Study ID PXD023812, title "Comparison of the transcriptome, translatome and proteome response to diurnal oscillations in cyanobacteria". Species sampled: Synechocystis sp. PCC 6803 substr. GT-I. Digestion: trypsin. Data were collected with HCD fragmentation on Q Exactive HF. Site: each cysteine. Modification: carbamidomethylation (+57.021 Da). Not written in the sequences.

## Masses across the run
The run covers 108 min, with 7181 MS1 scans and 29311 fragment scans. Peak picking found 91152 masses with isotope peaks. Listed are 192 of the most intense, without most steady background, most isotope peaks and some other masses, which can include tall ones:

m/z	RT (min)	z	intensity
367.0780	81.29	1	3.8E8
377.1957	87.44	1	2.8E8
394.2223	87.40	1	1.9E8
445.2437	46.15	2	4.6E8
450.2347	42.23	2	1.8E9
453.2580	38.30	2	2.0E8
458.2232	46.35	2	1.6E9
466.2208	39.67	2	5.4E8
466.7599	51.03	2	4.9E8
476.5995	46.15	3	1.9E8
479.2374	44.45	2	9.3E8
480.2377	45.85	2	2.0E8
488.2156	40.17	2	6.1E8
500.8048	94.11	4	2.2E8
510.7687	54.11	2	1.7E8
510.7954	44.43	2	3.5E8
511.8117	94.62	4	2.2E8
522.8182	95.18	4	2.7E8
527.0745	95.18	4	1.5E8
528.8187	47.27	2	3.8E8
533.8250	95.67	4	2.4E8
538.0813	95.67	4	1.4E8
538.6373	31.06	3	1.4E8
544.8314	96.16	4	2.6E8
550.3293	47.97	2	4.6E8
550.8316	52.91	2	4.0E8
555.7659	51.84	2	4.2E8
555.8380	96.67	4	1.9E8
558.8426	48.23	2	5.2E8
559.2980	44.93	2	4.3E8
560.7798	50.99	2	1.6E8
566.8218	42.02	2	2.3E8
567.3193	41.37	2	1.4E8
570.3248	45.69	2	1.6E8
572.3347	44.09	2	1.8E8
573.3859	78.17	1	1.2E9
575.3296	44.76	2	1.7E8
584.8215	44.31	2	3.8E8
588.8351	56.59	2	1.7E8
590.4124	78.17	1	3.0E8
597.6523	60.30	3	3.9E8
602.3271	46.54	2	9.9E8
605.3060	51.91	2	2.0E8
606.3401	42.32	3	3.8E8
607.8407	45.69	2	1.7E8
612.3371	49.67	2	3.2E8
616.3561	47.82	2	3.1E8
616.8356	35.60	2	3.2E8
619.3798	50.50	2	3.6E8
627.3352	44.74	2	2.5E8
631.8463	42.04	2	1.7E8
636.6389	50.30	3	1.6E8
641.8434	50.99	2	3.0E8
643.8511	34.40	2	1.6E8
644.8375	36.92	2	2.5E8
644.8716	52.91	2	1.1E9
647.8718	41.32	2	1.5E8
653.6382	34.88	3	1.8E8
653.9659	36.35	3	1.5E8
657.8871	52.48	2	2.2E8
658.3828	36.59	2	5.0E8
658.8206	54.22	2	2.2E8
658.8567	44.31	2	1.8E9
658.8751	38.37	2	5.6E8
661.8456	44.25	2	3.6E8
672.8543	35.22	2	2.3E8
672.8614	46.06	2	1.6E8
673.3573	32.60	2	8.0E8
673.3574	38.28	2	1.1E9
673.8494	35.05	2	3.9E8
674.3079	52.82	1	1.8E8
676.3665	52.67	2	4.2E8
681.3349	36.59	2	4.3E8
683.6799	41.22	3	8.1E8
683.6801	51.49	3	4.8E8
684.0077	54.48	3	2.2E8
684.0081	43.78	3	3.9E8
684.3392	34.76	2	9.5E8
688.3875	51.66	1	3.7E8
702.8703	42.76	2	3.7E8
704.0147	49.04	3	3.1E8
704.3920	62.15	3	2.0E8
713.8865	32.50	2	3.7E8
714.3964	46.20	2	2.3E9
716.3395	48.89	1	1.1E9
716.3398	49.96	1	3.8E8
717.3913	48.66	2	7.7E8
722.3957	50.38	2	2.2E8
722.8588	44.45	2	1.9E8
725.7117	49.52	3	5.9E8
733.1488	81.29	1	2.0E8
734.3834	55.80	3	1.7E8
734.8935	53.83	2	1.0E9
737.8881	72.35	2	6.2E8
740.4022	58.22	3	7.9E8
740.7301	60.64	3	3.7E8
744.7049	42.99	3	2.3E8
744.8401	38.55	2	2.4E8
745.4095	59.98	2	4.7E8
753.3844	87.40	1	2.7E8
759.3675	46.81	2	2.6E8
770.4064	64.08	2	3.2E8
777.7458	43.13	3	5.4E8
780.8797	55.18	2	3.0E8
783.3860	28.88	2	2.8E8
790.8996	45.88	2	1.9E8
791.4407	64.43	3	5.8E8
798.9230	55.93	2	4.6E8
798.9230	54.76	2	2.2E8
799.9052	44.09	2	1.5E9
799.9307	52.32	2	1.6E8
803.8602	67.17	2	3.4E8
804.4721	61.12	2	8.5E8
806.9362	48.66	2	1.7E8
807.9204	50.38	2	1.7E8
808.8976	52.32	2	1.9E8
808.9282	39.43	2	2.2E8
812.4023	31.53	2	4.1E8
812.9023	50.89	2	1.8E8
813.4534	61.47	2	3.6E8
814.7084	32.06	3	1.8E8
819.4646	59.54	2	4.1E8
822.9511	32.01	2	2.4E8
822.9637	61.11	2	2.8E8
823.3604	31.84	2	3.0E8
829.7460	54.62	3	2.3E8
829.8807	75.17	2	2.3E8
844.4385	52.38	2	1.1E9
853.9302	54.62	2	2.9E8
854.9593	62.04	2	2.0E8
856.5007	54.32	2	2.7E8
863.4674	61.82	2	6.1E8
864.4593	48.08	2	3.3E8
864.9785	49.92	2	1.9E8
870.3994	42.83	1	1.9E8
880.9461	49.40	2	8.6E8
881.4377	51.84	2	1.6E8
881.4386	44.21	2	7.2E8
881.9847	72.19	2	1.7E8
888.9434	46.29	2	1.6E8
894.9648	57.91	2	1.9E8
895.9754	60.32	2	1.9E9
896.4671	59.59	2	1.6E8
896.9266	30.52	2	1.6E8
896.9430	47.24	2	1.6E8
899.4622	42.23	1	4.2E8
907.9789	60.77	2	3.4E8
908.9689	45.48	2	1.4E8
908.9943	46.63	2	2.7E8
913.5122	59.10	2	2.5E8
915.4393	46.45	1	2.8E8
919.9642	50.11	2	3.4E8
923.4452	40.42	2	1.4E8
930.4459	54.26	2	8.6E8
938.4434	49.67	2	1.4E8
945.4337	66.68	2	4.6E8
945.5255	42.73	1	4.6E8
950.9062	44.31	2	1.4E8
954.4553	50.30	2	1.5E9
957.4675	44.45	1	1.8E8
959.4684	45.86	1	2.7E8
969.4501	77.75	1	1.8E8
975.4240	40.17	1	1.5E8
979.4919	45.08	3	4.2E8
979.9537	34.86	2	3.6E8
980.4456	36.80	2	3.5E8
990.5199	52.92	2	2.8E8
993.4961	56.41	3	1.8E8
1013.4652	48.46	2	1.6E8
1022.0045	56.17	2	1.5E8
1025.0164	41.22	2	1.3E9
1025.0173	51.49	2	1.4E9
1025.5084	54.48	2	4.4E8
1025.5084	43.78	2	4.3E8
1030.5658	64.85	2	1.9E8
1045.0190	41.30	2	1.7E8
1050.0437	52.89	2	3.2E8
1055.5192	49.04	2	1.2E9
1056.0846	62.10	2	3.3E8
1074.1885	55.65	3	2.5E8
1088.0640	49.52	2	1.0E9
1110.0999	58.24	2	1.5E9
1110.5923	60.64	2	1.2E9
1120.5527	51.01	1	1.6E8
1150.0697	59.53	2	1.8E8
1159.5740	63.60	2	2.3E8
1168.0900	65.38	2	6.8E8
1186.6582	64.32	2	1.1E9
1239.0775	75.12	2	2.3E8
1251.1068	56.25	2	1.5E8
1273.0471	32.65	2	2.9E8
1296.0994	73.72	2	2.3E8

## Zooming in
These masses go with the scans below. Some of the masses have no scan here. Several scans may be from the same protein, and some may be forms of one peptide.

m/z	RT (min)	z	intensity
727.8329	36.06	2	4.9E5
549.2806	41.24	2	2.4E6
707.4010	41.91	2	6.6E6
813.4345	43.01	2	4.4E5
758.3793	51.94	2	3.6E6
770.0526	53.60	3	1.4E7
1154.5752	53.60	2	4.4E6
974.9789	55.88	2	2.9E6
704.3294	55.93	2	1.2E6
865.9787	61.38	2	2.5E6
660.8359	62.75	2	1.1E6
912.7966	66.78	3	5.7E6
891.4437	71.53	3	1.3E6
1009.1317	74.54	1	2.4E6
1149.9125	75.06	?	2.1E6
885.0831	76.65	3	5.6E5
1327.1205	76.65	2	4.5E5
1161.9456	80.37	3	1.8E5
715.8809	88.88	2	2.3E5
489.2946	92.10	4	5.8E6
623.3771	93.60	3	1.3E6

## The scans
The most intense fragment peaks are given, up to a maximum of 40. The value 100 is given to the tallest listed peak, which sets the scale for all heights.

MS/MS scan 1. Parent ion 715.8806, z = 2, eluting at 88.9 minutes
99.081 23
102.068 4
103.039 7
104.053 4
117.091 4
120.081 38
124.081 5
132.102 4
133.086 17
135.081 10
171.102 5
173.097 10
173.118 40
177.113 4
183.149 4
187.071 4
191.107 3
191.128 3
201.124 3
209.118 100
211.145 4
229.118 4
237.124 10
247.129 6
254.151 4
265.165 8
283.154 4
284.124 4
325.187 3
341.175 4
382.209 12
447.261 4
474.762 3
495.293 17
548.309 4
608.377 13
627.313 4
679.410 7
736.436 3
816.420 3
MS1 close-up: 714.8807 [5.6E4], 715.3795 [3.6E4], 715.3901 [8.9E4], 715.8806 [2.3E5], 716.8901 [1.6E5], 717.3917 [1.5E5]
Labelled peaks: 132.102 y(1) +L, 247.129 y(2) +D, 254.151 b(2) +(+26.02)-IN, 325.187 b(3) +A, 382.209 b(4) +G, 495.293 b(5) +L, 608.377 b(6) +L, 679.410 b(7) +A, 736.436 b(8) +G, 229.118 y(2)-18, 237.124 b(2)-17, 120.081 imm F
Interpretation: (+26.02)-INAGLLAGETFADL
Confidence in the match: fairly confident
From: Ssl0832 protein (ssl0832, P74691)

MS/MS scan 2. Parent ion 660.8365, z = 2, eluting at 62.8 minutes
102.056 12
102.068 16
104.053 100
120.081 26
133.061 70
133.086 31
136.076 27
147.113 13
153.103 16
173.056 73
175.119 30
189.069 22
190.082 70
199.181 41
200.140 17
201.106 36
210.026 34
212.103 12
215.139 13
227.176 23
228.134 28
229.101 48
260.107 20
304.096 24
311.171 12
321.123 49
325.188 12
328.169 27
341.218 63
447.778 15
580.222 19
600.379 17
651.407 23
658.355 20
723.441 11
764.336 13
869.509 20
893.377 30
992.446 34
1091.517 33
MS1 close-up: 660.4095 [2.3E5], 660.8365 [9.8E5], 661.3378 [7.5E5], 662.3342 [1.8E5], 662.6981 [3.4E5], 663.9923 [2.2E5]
Labelled peaks: 133.061 y(1) +N, 190.082 y(2) +G, 321.123 y(3) +M, 580.222 y(6) +AGM, 227.176 b(2) +II, 341.218 b(3) +N, 869.509 b(9), 173.056 y(2)-17, 304.096 y(3)-17, 723.441 b(7)-18, 199.181 a(2), 189.069 int. GM, 200.140 int. IN-28, 215.139 int. IT, 228.134 int. IN, 260.107 int. AGM, 104.053 imm M
Interpretation: IINITSVAGMMGN
Confidence in the match: confident
From: 3-oxoacyl-[acyl-carrier-protein] reductase (fabG, P73574)

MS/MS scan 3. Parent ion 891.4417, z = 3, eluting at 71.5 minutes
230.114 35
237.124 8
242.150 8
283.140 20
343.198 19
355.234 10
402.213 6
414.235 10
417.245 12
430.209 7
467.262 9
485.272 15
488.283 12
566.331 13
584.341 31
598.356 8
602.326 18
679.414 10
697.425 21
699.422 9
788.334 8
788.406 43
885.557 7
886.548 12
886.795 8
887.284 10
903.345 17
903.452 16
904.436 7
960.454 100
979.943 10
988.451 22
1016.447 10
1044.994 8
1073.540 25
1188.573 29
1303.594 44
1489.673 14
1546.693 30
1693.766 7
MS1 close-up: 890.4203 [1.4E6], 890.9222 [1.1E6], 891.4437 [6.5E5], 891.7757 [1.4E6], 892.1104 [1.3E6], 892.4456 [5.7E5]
Labelled peaks: 417.245 y(3) +LER, 488.283 y(4) +A, 602.326 y(5) +N, 788.406 y(6) +W, 960.454 y(8) +GD, 1073.540 y(9) +L, 1188.573 y(10) +D, 1303.594 y(11) +D, 1489.673 y(12) +W, 1546.693 y(13) +G, 1693.766 y(14) +F, 988.451 y(17)^2+ +PAN, 1044.994 y(18)^2+ +L, 230.114 b(2) +TQ, 343.198 b(3) +L, 414.235 b(4) +A, 485.272 b(5) +A, 584.341 b(6) +V, 697.425 b(7) +L, 979.943 y(17)-17^2+, 467.262 b(5)-18, 566.331 b(6)-18, 679.414 b(7)-18, 242.150 int. QL, 283.140 int. PAN, 355.234 int. LAAV, 430.209 int. PANF
Interpretation: TQLAAVLPANFGWDDLGDWNALER
Confidence in the match: confident
From: mannose-1-phosphate guanylyltransferase (rfbM, P74172)

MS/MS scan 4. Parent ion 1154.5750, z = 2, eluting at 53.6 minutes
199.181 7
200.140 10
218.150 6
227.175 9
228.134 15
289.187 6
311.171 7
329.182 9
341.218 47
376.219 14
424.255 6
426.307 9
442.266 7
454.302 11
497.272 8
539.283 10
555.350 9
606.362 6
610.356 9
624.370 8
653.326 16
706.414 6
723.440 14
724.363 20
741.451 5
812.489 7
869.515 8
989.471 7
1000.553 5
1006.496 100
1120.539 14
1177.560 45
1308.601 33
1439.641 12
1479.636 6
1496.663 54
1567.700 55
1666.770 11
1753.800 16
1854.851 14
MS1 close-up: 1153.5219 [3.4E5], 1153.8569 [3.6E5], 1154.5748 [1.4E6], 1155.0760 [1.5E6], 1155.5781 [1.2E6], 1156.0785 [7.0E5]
Against scan 2, this peptide measures about 987.48 Da heavier. The peaks in common include scan 2's b(2), b(3) and b(9). Moved by the same mass: scan 2's y(1) to 1120.539 (y(11) here), y(2) to 1177.560 (y(12) here), y(3) to 1308.601 (y(13) here), y(6) to 1567.700 (y(16) here).
Labelled peaks: 218.150 y(2) +AK, 289.187 y(3) +A, 376.219 y(4) +S, 539.283 y(5) +Y, 653.326 y(6) +N, 724.363 y(7) +A, 1006.496 y(10) +PGQ, 1120.539 y(11) +N, 1177.560 y(12) +G, 1308.601 y(13) +M, 1439.641 y(14) +M, 1496.663 y(15) +G, 1567.700 y(16) +A, 1666.770 y(17) +V, 1753.800 y(18) +S, 1854.851 y(19) +T, 227.175 b(2) +II, 341.218 b(3) +N, 454.302 b(4) +I, 555.350 b(5) +T, 741.451 b(7) +SV, 812.489 b(8) +A, 869.515 b(9) +G, 1000.553 b(10) +M, 200.140 y(2)-18, 989.471 y(10)-17, 1479.636 y(15)-17, 624.370 b(6)-18, 723.440 b(7)-18, 199.181 a(2), 426.307 a(4), 228.134 int. IN, 311.171 int. NIT-18, 329.182 int. NIT, 442.266 int. INIT
Interpretation: IINITSVAGMMGNPGQANYSAAK
Confidence in the match: confident
From: 3-oxoacyl-[acyl-carrier-protein] reductase (fabG, P73574)

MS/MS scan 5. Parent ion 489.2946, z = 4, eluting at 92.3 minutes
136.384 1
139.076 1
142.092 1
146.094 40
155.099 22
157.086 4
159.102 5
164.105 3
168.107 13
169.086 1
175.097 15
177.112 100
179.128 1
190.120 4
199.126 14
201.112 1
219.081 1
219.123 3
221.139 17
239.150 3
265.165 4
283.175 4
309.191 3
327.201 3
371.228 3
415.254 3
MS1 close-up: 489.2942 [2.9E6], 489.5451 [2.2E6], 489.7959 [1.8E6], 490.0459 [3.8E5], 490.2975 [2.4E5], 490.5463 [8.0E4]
Labelled peaks: none made
Interpretation: not identified

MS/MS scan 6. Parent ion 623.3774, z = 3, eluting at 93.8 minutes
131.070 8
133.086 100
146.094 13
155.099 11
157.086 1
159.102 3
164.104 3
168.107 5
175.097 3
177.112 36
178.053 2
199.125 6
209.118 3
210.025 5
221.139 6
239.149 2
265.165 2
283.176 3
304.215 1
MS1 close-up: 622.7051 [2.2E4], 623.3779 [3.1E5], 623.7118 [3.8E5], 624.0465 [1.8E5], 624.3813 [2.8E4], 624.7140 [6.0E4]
Labelled peaks: none made
Interpretation: unidentified

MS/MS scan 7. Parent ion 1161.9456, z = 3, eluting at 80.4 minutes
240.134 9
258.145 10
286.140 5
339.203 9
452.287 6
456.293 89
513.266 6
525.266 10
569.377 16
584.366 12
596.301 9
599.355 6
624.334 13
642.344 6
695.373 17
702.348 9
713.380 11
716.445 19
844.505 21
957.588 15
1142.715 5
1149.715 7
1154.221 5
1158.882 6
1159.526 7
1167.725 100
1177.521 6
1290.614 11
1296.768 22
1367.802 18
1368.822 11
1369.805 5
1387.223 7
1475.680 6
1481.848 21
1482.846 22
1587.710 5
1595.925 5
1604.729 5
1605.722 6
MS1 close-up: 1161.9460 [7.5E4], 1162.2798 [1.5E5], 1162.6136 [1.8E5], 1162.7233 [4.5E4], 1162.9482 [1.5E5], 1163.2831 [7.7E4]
Labelled peaks: 456.293 y(4), 569.377 y(5) +I, 716.445 y(6) +F, 844.505 y(7) +Q, 957.588 y(8) +L, 1167.725 y(10) +PI, 584.366 y(10)^2+, 1296.768 y(11) +E, 1367.802 y(12) +A, 1481.848 y(13) +N, 258.145 b(3) +GVT, 642.344 b(7), 713.380 b(8) +A, 240.134 b(3)-18, 339.203 b(4)-18, 525.266 b(6)-18, 624.334 b(7)-18, 695.373 b(8)-18, 286.140 int. VN(+0.98)A, 452.287 int. PILQ, 599.355 int. PILQF, 1482.846 y(13) M+1
Interpretation: GVTVN(+0.98)AVAPGFIATDMTENLNAEPILQFIPLAR
Confidence in the match: fairly confident
From: 3-oxoacyl-[acyl-carrier-protein] reductase (fabG, P73574)

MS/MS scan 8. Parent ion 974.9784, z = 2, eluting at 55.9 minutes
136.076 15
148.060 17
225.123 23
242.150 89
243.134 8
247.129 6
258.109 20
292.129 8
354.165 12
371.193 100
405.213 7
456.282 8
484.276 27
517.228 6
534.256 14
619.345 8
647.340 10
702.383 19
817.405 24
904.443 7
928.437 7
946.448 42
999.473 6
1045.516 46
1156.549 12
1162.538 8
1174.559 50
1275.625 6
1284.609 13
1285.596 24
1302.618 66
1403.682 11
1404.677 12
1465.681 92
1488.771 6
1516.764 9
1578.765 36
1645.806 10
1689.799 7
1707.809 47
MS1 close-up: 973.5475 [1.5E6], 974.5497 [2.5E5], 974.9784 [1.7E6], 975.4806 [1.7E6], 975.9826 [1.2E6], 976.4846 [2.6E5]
Labelled peaks: 148.060 y(1) +E, 247.129 y(2) +V, 702.383 y(6), 817.405 y(7) +D, 946.448 y(8) +E, 1045.516 y(9) +V, 1174.559 y(10) +E, 1302.618 y(11) +Q, 1465.681 y(12) +Y, 1578.765 y(13) +L, 1707.809 y(14) +E, 242.150 b(2) +LQ, 371.193 b(3) +E, 484.276 b(4) +L, 647.340 b(5) +Y, 904.443 b(7) +QE, 1403.682 b(11), 1516.764 b(12) +I, 1645.806 b(13) +E, 928.437 y(8)-18, 1156.549 y(10)-18, 1284.609 y(11)-18, 1285.596 y(11)-17, 1689.799 y(14)-18, 225.123 b(2)-17, 354.165 b(3)-17, 456.282 a(4), 619.345 a(5), 1488.771 a(12), 243.134 int. EL, 258.109 int. QE, 292.129 int. YQ, 405.213 int. LYQ, 534.256 int. QELY, 136.076 imm Y, 1404.677 b(11) M+1
Interpretation: LQELYQEVEDRIEGVE
Confidence in the match: confident
From: magnesium chelatase (chlH, P73020)

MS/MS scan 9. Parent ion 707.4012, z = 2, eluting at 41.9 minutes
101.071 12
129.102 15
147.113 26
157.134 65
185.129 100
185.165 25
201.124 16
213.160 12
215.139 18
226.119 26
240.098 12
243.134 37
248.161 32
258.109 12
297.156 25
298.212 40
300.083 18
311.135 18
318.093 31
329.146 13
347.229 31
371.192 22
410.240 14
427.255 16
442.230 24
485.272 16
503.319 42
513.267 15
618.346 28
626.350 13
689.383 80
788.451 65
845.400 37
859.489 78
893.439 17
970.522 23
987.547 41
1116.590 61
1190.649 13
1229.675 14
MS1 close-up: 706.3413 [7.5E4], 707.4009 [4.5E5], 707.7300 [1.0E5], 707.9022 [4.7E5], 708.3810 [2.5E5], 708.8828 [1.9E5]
Labelled peaks: 147.113 y(1) +K, 248.161 y(2) +T, 347.229 y(3) +V, 503.319 y(5) +GV, 618.346 y(6) +D, 689.383 y(7) +A, 788.451 y(8) +V, 859.489 y(9) +A, 987.547 y(10) +Q, 1116.590 y(11) +E, 1229.675 y(12) +I, 185.129 b(2) +AL, 298.212 b(3) +I, 427.255 b(4) +E, 626.350 b(6) +QA, 129.102 y(1)-18, 970.522 y(10)-17, 485.272 y(10)-18^2+, 157.134 a(2), 201.124 int. VT, 215.139 int. IE-28, 240.098 int. EQ-18, 243.134 int. IE, 258.109 int. EQ, 311.135 int. EQA-18, 329.146 int. EQA, 371.192 int. IEQ, 442.230 int. IEQA, 101.071 imm Q
Interpretation: ALIEQAVADGVVTK
Confidence in the match: confident
From: Ssl0832 protein (ssl0832, P74691)

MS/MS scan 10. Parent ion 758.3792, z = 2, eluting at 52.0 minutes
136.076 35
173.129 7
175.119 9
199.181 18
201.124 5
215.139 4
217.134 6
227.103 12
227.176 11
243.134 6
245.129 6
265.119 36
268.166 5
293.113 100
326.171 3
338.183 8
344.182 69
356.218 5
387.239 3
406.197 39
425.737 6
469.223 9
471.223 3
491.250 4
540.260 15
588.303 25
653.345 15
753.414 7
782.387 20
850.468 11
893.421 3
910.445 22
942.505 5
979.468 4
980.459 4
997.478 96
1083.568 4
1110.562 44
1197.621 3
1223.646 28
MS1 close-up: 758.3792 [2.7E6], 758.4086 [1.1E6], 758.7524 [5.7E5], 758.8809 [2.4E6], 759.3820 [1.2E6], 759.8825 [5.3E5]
Labelled peaks: 175.119 y(1) +R, 338.183 y(2) +Y, 469.223 y(3) +M, 540.260 y(4) +A, 653.345 y(5) +L, 782.387 y(6) +E, 910.445 y(7) +Q, 997.478 y(8) +S, 1110.562 y(9) +L, 1223.646 y(10) +L, 293.113 b(2) +YE, 406.197 b(3) +L, 893.421 y(7)-17, 979.468 y(8)-18, 980.459 y(8)-17, 588.303 b(5)-18, 265.119 a(2), 173.129 int. LS-28, 199.181 int. LL-28, 201.124 int. LS, 215.139 int. EL-28, 227.176 int. LL, 243.134 int. EL, 356.218 int. ELL, 136.076 imm Y
Interpretation: YELLSQELAMYR
Confidence in the match: confident
From: Ssl0832 protein (ssl0832, P74691)

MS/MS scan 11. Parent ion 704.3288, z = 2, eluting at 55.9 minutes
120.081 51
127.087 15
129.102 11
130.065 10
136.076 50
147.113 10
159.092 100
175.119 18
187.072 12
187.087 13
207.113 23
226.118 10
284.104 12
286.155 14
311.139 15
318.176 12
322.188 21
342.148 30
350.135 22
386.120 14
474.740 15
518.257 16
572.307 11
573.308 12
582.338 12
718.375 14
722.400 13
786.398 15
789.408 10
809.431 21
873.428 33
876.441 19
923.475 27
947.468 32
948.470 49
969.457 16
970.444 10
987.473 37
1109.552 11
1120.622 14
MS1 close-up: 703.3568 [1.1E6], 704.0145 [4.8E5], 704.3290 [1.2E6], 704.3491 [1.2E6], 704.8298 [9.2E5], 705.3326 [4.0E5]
Labelled peaks: 175.119 y(1) +R, 322.188 y(2) +F, 582.338 y(4) +FI, 786.398 y(6) +GM(+15.99), 873.428 y(7) +S, 987.473 y(8) +N, 722.400 y(6)-64, 809.431 y(7)-64, 923.475 y(8)-64, 969.457 y(8)-18, 970.444 y(8)-17, 1109.552 y(9)-64, 207.113 a(2), 120.081 imm F, 159.092 imm W
Interpretation: FSWNSGM(+15.99)FIFR
Confidence in the match: confident
From: mannose-1-phosphate guanylyltransferase (rfbM, P74172)

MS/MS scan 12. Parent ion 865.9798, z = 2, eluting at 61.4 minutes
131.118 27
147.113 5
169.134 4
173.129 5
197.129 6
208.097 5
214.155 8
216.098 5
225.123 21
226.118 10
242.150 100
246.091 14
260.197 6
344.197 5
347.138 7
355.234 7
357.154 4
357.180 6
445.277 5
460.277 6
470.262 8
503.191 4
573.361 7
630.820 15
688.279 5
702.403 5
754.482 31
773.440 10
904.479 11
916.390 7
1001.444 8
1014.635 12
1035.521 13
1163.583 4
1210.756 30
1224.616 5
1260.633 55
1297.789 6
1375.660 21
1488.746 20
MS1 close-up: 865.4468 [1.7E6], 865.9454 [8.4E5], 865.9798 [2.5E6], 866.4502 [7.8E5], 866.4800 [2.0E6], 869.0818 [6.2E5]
Labelled peaks: 147.113 y(1) +K, 445.277 y(5), 754.482 y(8) +PVI, 1014.635 y(10) +FI, 1210.756 y(12) +PV, 1297.789 y(13) +S, 246.091 b(2) +MN, 347.138 b(3) +T, 503.191 b(5)-18, 242.150 int. LAG, 344.197 int. PVF, 355.234 int. ILAG
Interpretation: MNTSSPVFIPVILAGGK
Confidence in the match: confident
From: mannose-1-phosphate guanylyltransferase (rfbM, P74172)

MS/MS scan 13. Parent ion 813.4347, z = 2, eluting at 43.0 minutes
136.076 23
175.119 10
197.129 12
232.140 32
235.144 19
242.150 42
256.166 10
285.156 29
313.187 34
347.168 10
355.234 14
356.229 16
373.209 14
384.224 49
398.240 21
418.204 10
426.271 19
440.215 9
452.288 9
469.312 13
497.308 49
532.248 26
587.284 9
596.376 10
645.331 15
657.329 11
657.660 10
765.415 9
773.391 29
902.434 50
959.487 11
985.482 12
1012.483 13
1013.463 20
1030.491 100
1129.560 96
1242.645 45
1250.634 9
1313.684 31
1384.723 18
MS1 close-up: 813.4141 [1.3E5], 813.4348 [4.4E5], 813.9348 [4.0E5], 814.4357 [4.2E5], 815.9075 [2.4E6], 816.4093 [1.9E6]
Labelled peaks: 175.119 y(1) +R, 232.140 y(2) +G, 347.168 y(3) +D, 418.204 y(4) +A, 532.248 y(5) +N, 645.331 y(6) +I, 773.391 y(7) +Q, 902.434 y(8) +E, 1030.491 y(9) +Q, 1129.560 y(10) +V, 1242.645 y(11) +L, 1313.684 y(12) +A, 1384.723 y(13) +A, 242.150 b(3) +AAV, 313.187 b(4) +A, 384.224 b(5) +A, 497.308 b(6) +L, 596.376 b(7) +V, 1012.483 y(9)-18, 1013.463 y(9)-17, 356.229 a(5), 469.312 a(6), 256.166 int. AAL, 355.234 int. VAAL
Interpretation: AAVAALVQEQINADGR
Confidence in the match: confident
From: magnesium chelatase (chlH, P73020)

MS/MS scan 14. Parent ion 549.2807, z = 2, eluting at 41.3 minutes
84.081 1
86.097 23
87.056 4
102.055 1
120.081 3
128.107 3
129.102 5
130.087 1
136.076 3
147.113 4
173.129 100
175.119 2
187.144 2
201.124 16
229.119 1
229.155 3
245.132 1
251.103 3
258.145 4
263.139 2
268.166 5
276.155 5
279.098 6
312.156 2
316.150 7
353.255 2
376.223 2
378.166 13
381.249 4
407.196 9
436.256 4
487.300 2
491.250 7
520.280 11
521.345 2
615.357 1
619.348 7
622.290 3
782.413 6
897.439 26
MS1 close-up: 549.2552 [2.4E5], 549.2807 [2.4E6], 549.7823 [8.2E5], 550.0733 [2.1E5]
Labelled peaks: 147.113 y(1) +K, 276.155 y(2) +E, 407.196 y(3) +M, 520.280 y(4) +L, 619.348 y(5) +V, 782.413 y(6) +Y, 897.439 y(7) +D, 201.124 b(2) +SI, 316.150 b(3) +D, 129.102 y(1)-18, 130.087 y(1)-17, 258.145 y(2)-18, 173.129 a(2), 229.119 int. ID, 245.132 int. LM, 251.103 int. DY-28, 263.139 int. YV, 279.098 int. DY, 376.223 int. YVL, 378.166 int. DYV, 491.250 int. IDYV, 84.081 imm K-17, 86.097 imm L/I, 102.055 imm E, 136.076 imm Y
Interpretation: SIDYVLMEK
Confidence in the match: confident
From: mannose-1-phosphate guanylyltransferase (rfbM, P74172)

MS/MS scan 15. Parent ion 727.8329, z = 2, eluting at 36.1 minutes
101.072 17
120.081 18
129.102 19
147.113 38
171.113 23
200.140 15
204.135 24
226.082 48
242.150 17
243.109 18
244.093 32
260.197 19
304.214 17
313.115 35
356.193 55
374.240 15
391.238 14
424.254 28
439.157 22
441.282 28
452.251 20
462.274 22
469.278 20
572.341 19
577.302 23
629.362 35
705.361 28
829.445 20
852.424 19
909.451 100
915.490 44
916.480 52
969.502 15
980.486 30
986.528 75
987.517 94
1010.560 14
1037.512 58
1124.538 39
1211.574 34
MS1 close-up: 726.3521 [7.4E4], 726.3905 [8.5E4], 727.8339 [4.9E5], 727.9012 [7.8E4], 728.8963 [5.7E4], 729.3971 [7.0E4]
Labelled peaks: 147.113 y(1) +K, 260.197 y(2) +L, 391.238 y(3) +M, 462.274 y(4) +A, 577.302 y(5) +D, 705.361 y(6) +Q, 852.424 y(7) +F, 909.451 y(8) +G, 980.486 y(9) +A, 1037.512 y(10) +G, 1124.538 y(11) +S, 1211.574 y(12) +S, 244.093 b(2) +EN, 129.102 y(1)-18, 226.082 b(2)-18, 313.115 b(3)-18, 101.072 imm Q, 120.081 imm F
Interpretation: ENSSGAGFQDAMLK
Confidence in the match: confident
From: magnesium chelatase (chlH, P73020)

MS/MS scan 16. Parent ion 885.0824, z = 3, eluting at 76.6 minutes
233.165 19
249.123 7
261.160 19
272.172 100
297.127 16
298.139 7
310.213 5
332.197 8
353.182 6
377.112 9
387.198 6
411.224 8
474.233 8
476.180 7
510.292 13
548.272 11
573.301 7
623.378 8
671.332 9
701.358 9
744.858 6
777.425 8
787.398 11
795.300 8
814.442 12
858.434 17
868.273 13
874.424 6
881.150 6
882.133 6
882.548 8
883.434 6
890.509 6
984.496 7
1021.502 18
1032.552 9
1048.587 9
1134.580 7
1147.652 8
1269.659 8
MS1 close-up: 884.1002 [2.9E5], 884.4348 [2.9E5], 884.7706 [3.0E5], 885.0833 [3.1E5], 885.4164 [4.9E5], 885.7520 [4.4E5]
Labelled peaks: 297.127 y(2) +MF, 261.160 b(2) +FL, 332.197 b(3) +A, 548.272 b(5) +TD, 787.398 b(8) +PAA, 858.434 b(9) +A, 1021.502 b(10) +Y, 1134.580 b(11) +I, 233.165 a(2), 377.112 int. DGGM(+15.99), 474.233 int. PAAAY
Interpretation: FLATDPAAAYITGQTFNVDGGM(+15.99)VMF
Confidence in the match: fairly confident
From: 3-oxoacyl-[acyl-carrier-protein] reductase (fabG, P73574)

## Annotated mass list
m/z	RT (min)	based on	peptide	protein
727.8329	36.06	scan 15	ENSSGAGFQDAMLK	chlH
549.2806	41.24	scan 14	SIDYVLMEK	rfbM
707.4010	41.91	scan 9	ALIEQAVADGVVTK	Ssl0832 protein (P74691)
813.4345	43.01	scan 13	AAVAALVQEQINADGR	chlH
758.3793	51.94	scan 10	YELLSQELAMYR	Ssl0832 protein (P74691)
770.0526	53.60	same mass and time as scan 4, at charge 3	IINITSVAGMMGNPGQANYSAAK	fabG
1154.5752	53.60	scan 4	IINITSVAGMMGNPGQANYSAAK	fabG
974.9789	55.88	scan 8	LQELYQEVEDRIEGVE	chlH
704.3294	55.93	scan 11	FSWNSGM(+15.99)FIFR	rfbM
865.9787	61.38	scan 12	MNTSSPVFIPVILAGGK	rfbM
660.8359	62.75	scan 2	IINITSVAGMMGN	fabG
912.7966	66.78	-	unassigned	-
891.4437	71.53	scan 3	TQLAAVLPANFGWDDLGDWNALER	rfbM
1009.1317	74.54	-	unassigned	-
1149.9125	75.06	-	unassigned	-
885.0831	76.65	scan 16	FLATDPAAAYITGQTFNVDGGM(+15.99)VMF	fabG
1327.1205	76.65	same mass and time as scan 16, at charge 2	FLATDPAAAYITGQTFNVDGGM(+15.99)VMF	fabG
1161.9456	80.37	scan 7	GVTVN(+0.98)AVAPGFIATDMTENLNAEPILQFIPLAR	fabG
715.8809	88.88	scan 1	(+26.02)-INAGLLAGETFADL	Ssl0832 protein (P74691)
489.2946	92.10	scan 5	unassigned	-
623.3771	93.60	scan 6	unassigned	-

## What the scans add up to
- Scans 1, 9 and 10: 3 peptides of Ssl0832 protein (ssl0832, P74691). These scans cover residues 32-45, 62-73 and 80-93 of its 93 residues.
- Scans 2, 4, 7 and 16: 4 peptides of 3-oxoacyl-[acyl-carrier-protein] reductase (fabG, P73574). These scans cover residues 138-160, 178-210 and 223-247 of its 247 residues.
- Scans 3, 11, 12 and 14: 4 peptides of mannose-1-phosphate guanylyltransferase (rfbM, P74172). These scans cover residues 12-28, 213-223 and 257-289 of its 367 residues.
- Scans 8, 13 and 15: 3 peptides of magnesium chelatase (chlH, P73020). These scans cover residues 150-163, 837-852 and 1316-1331 of its 1331 residues.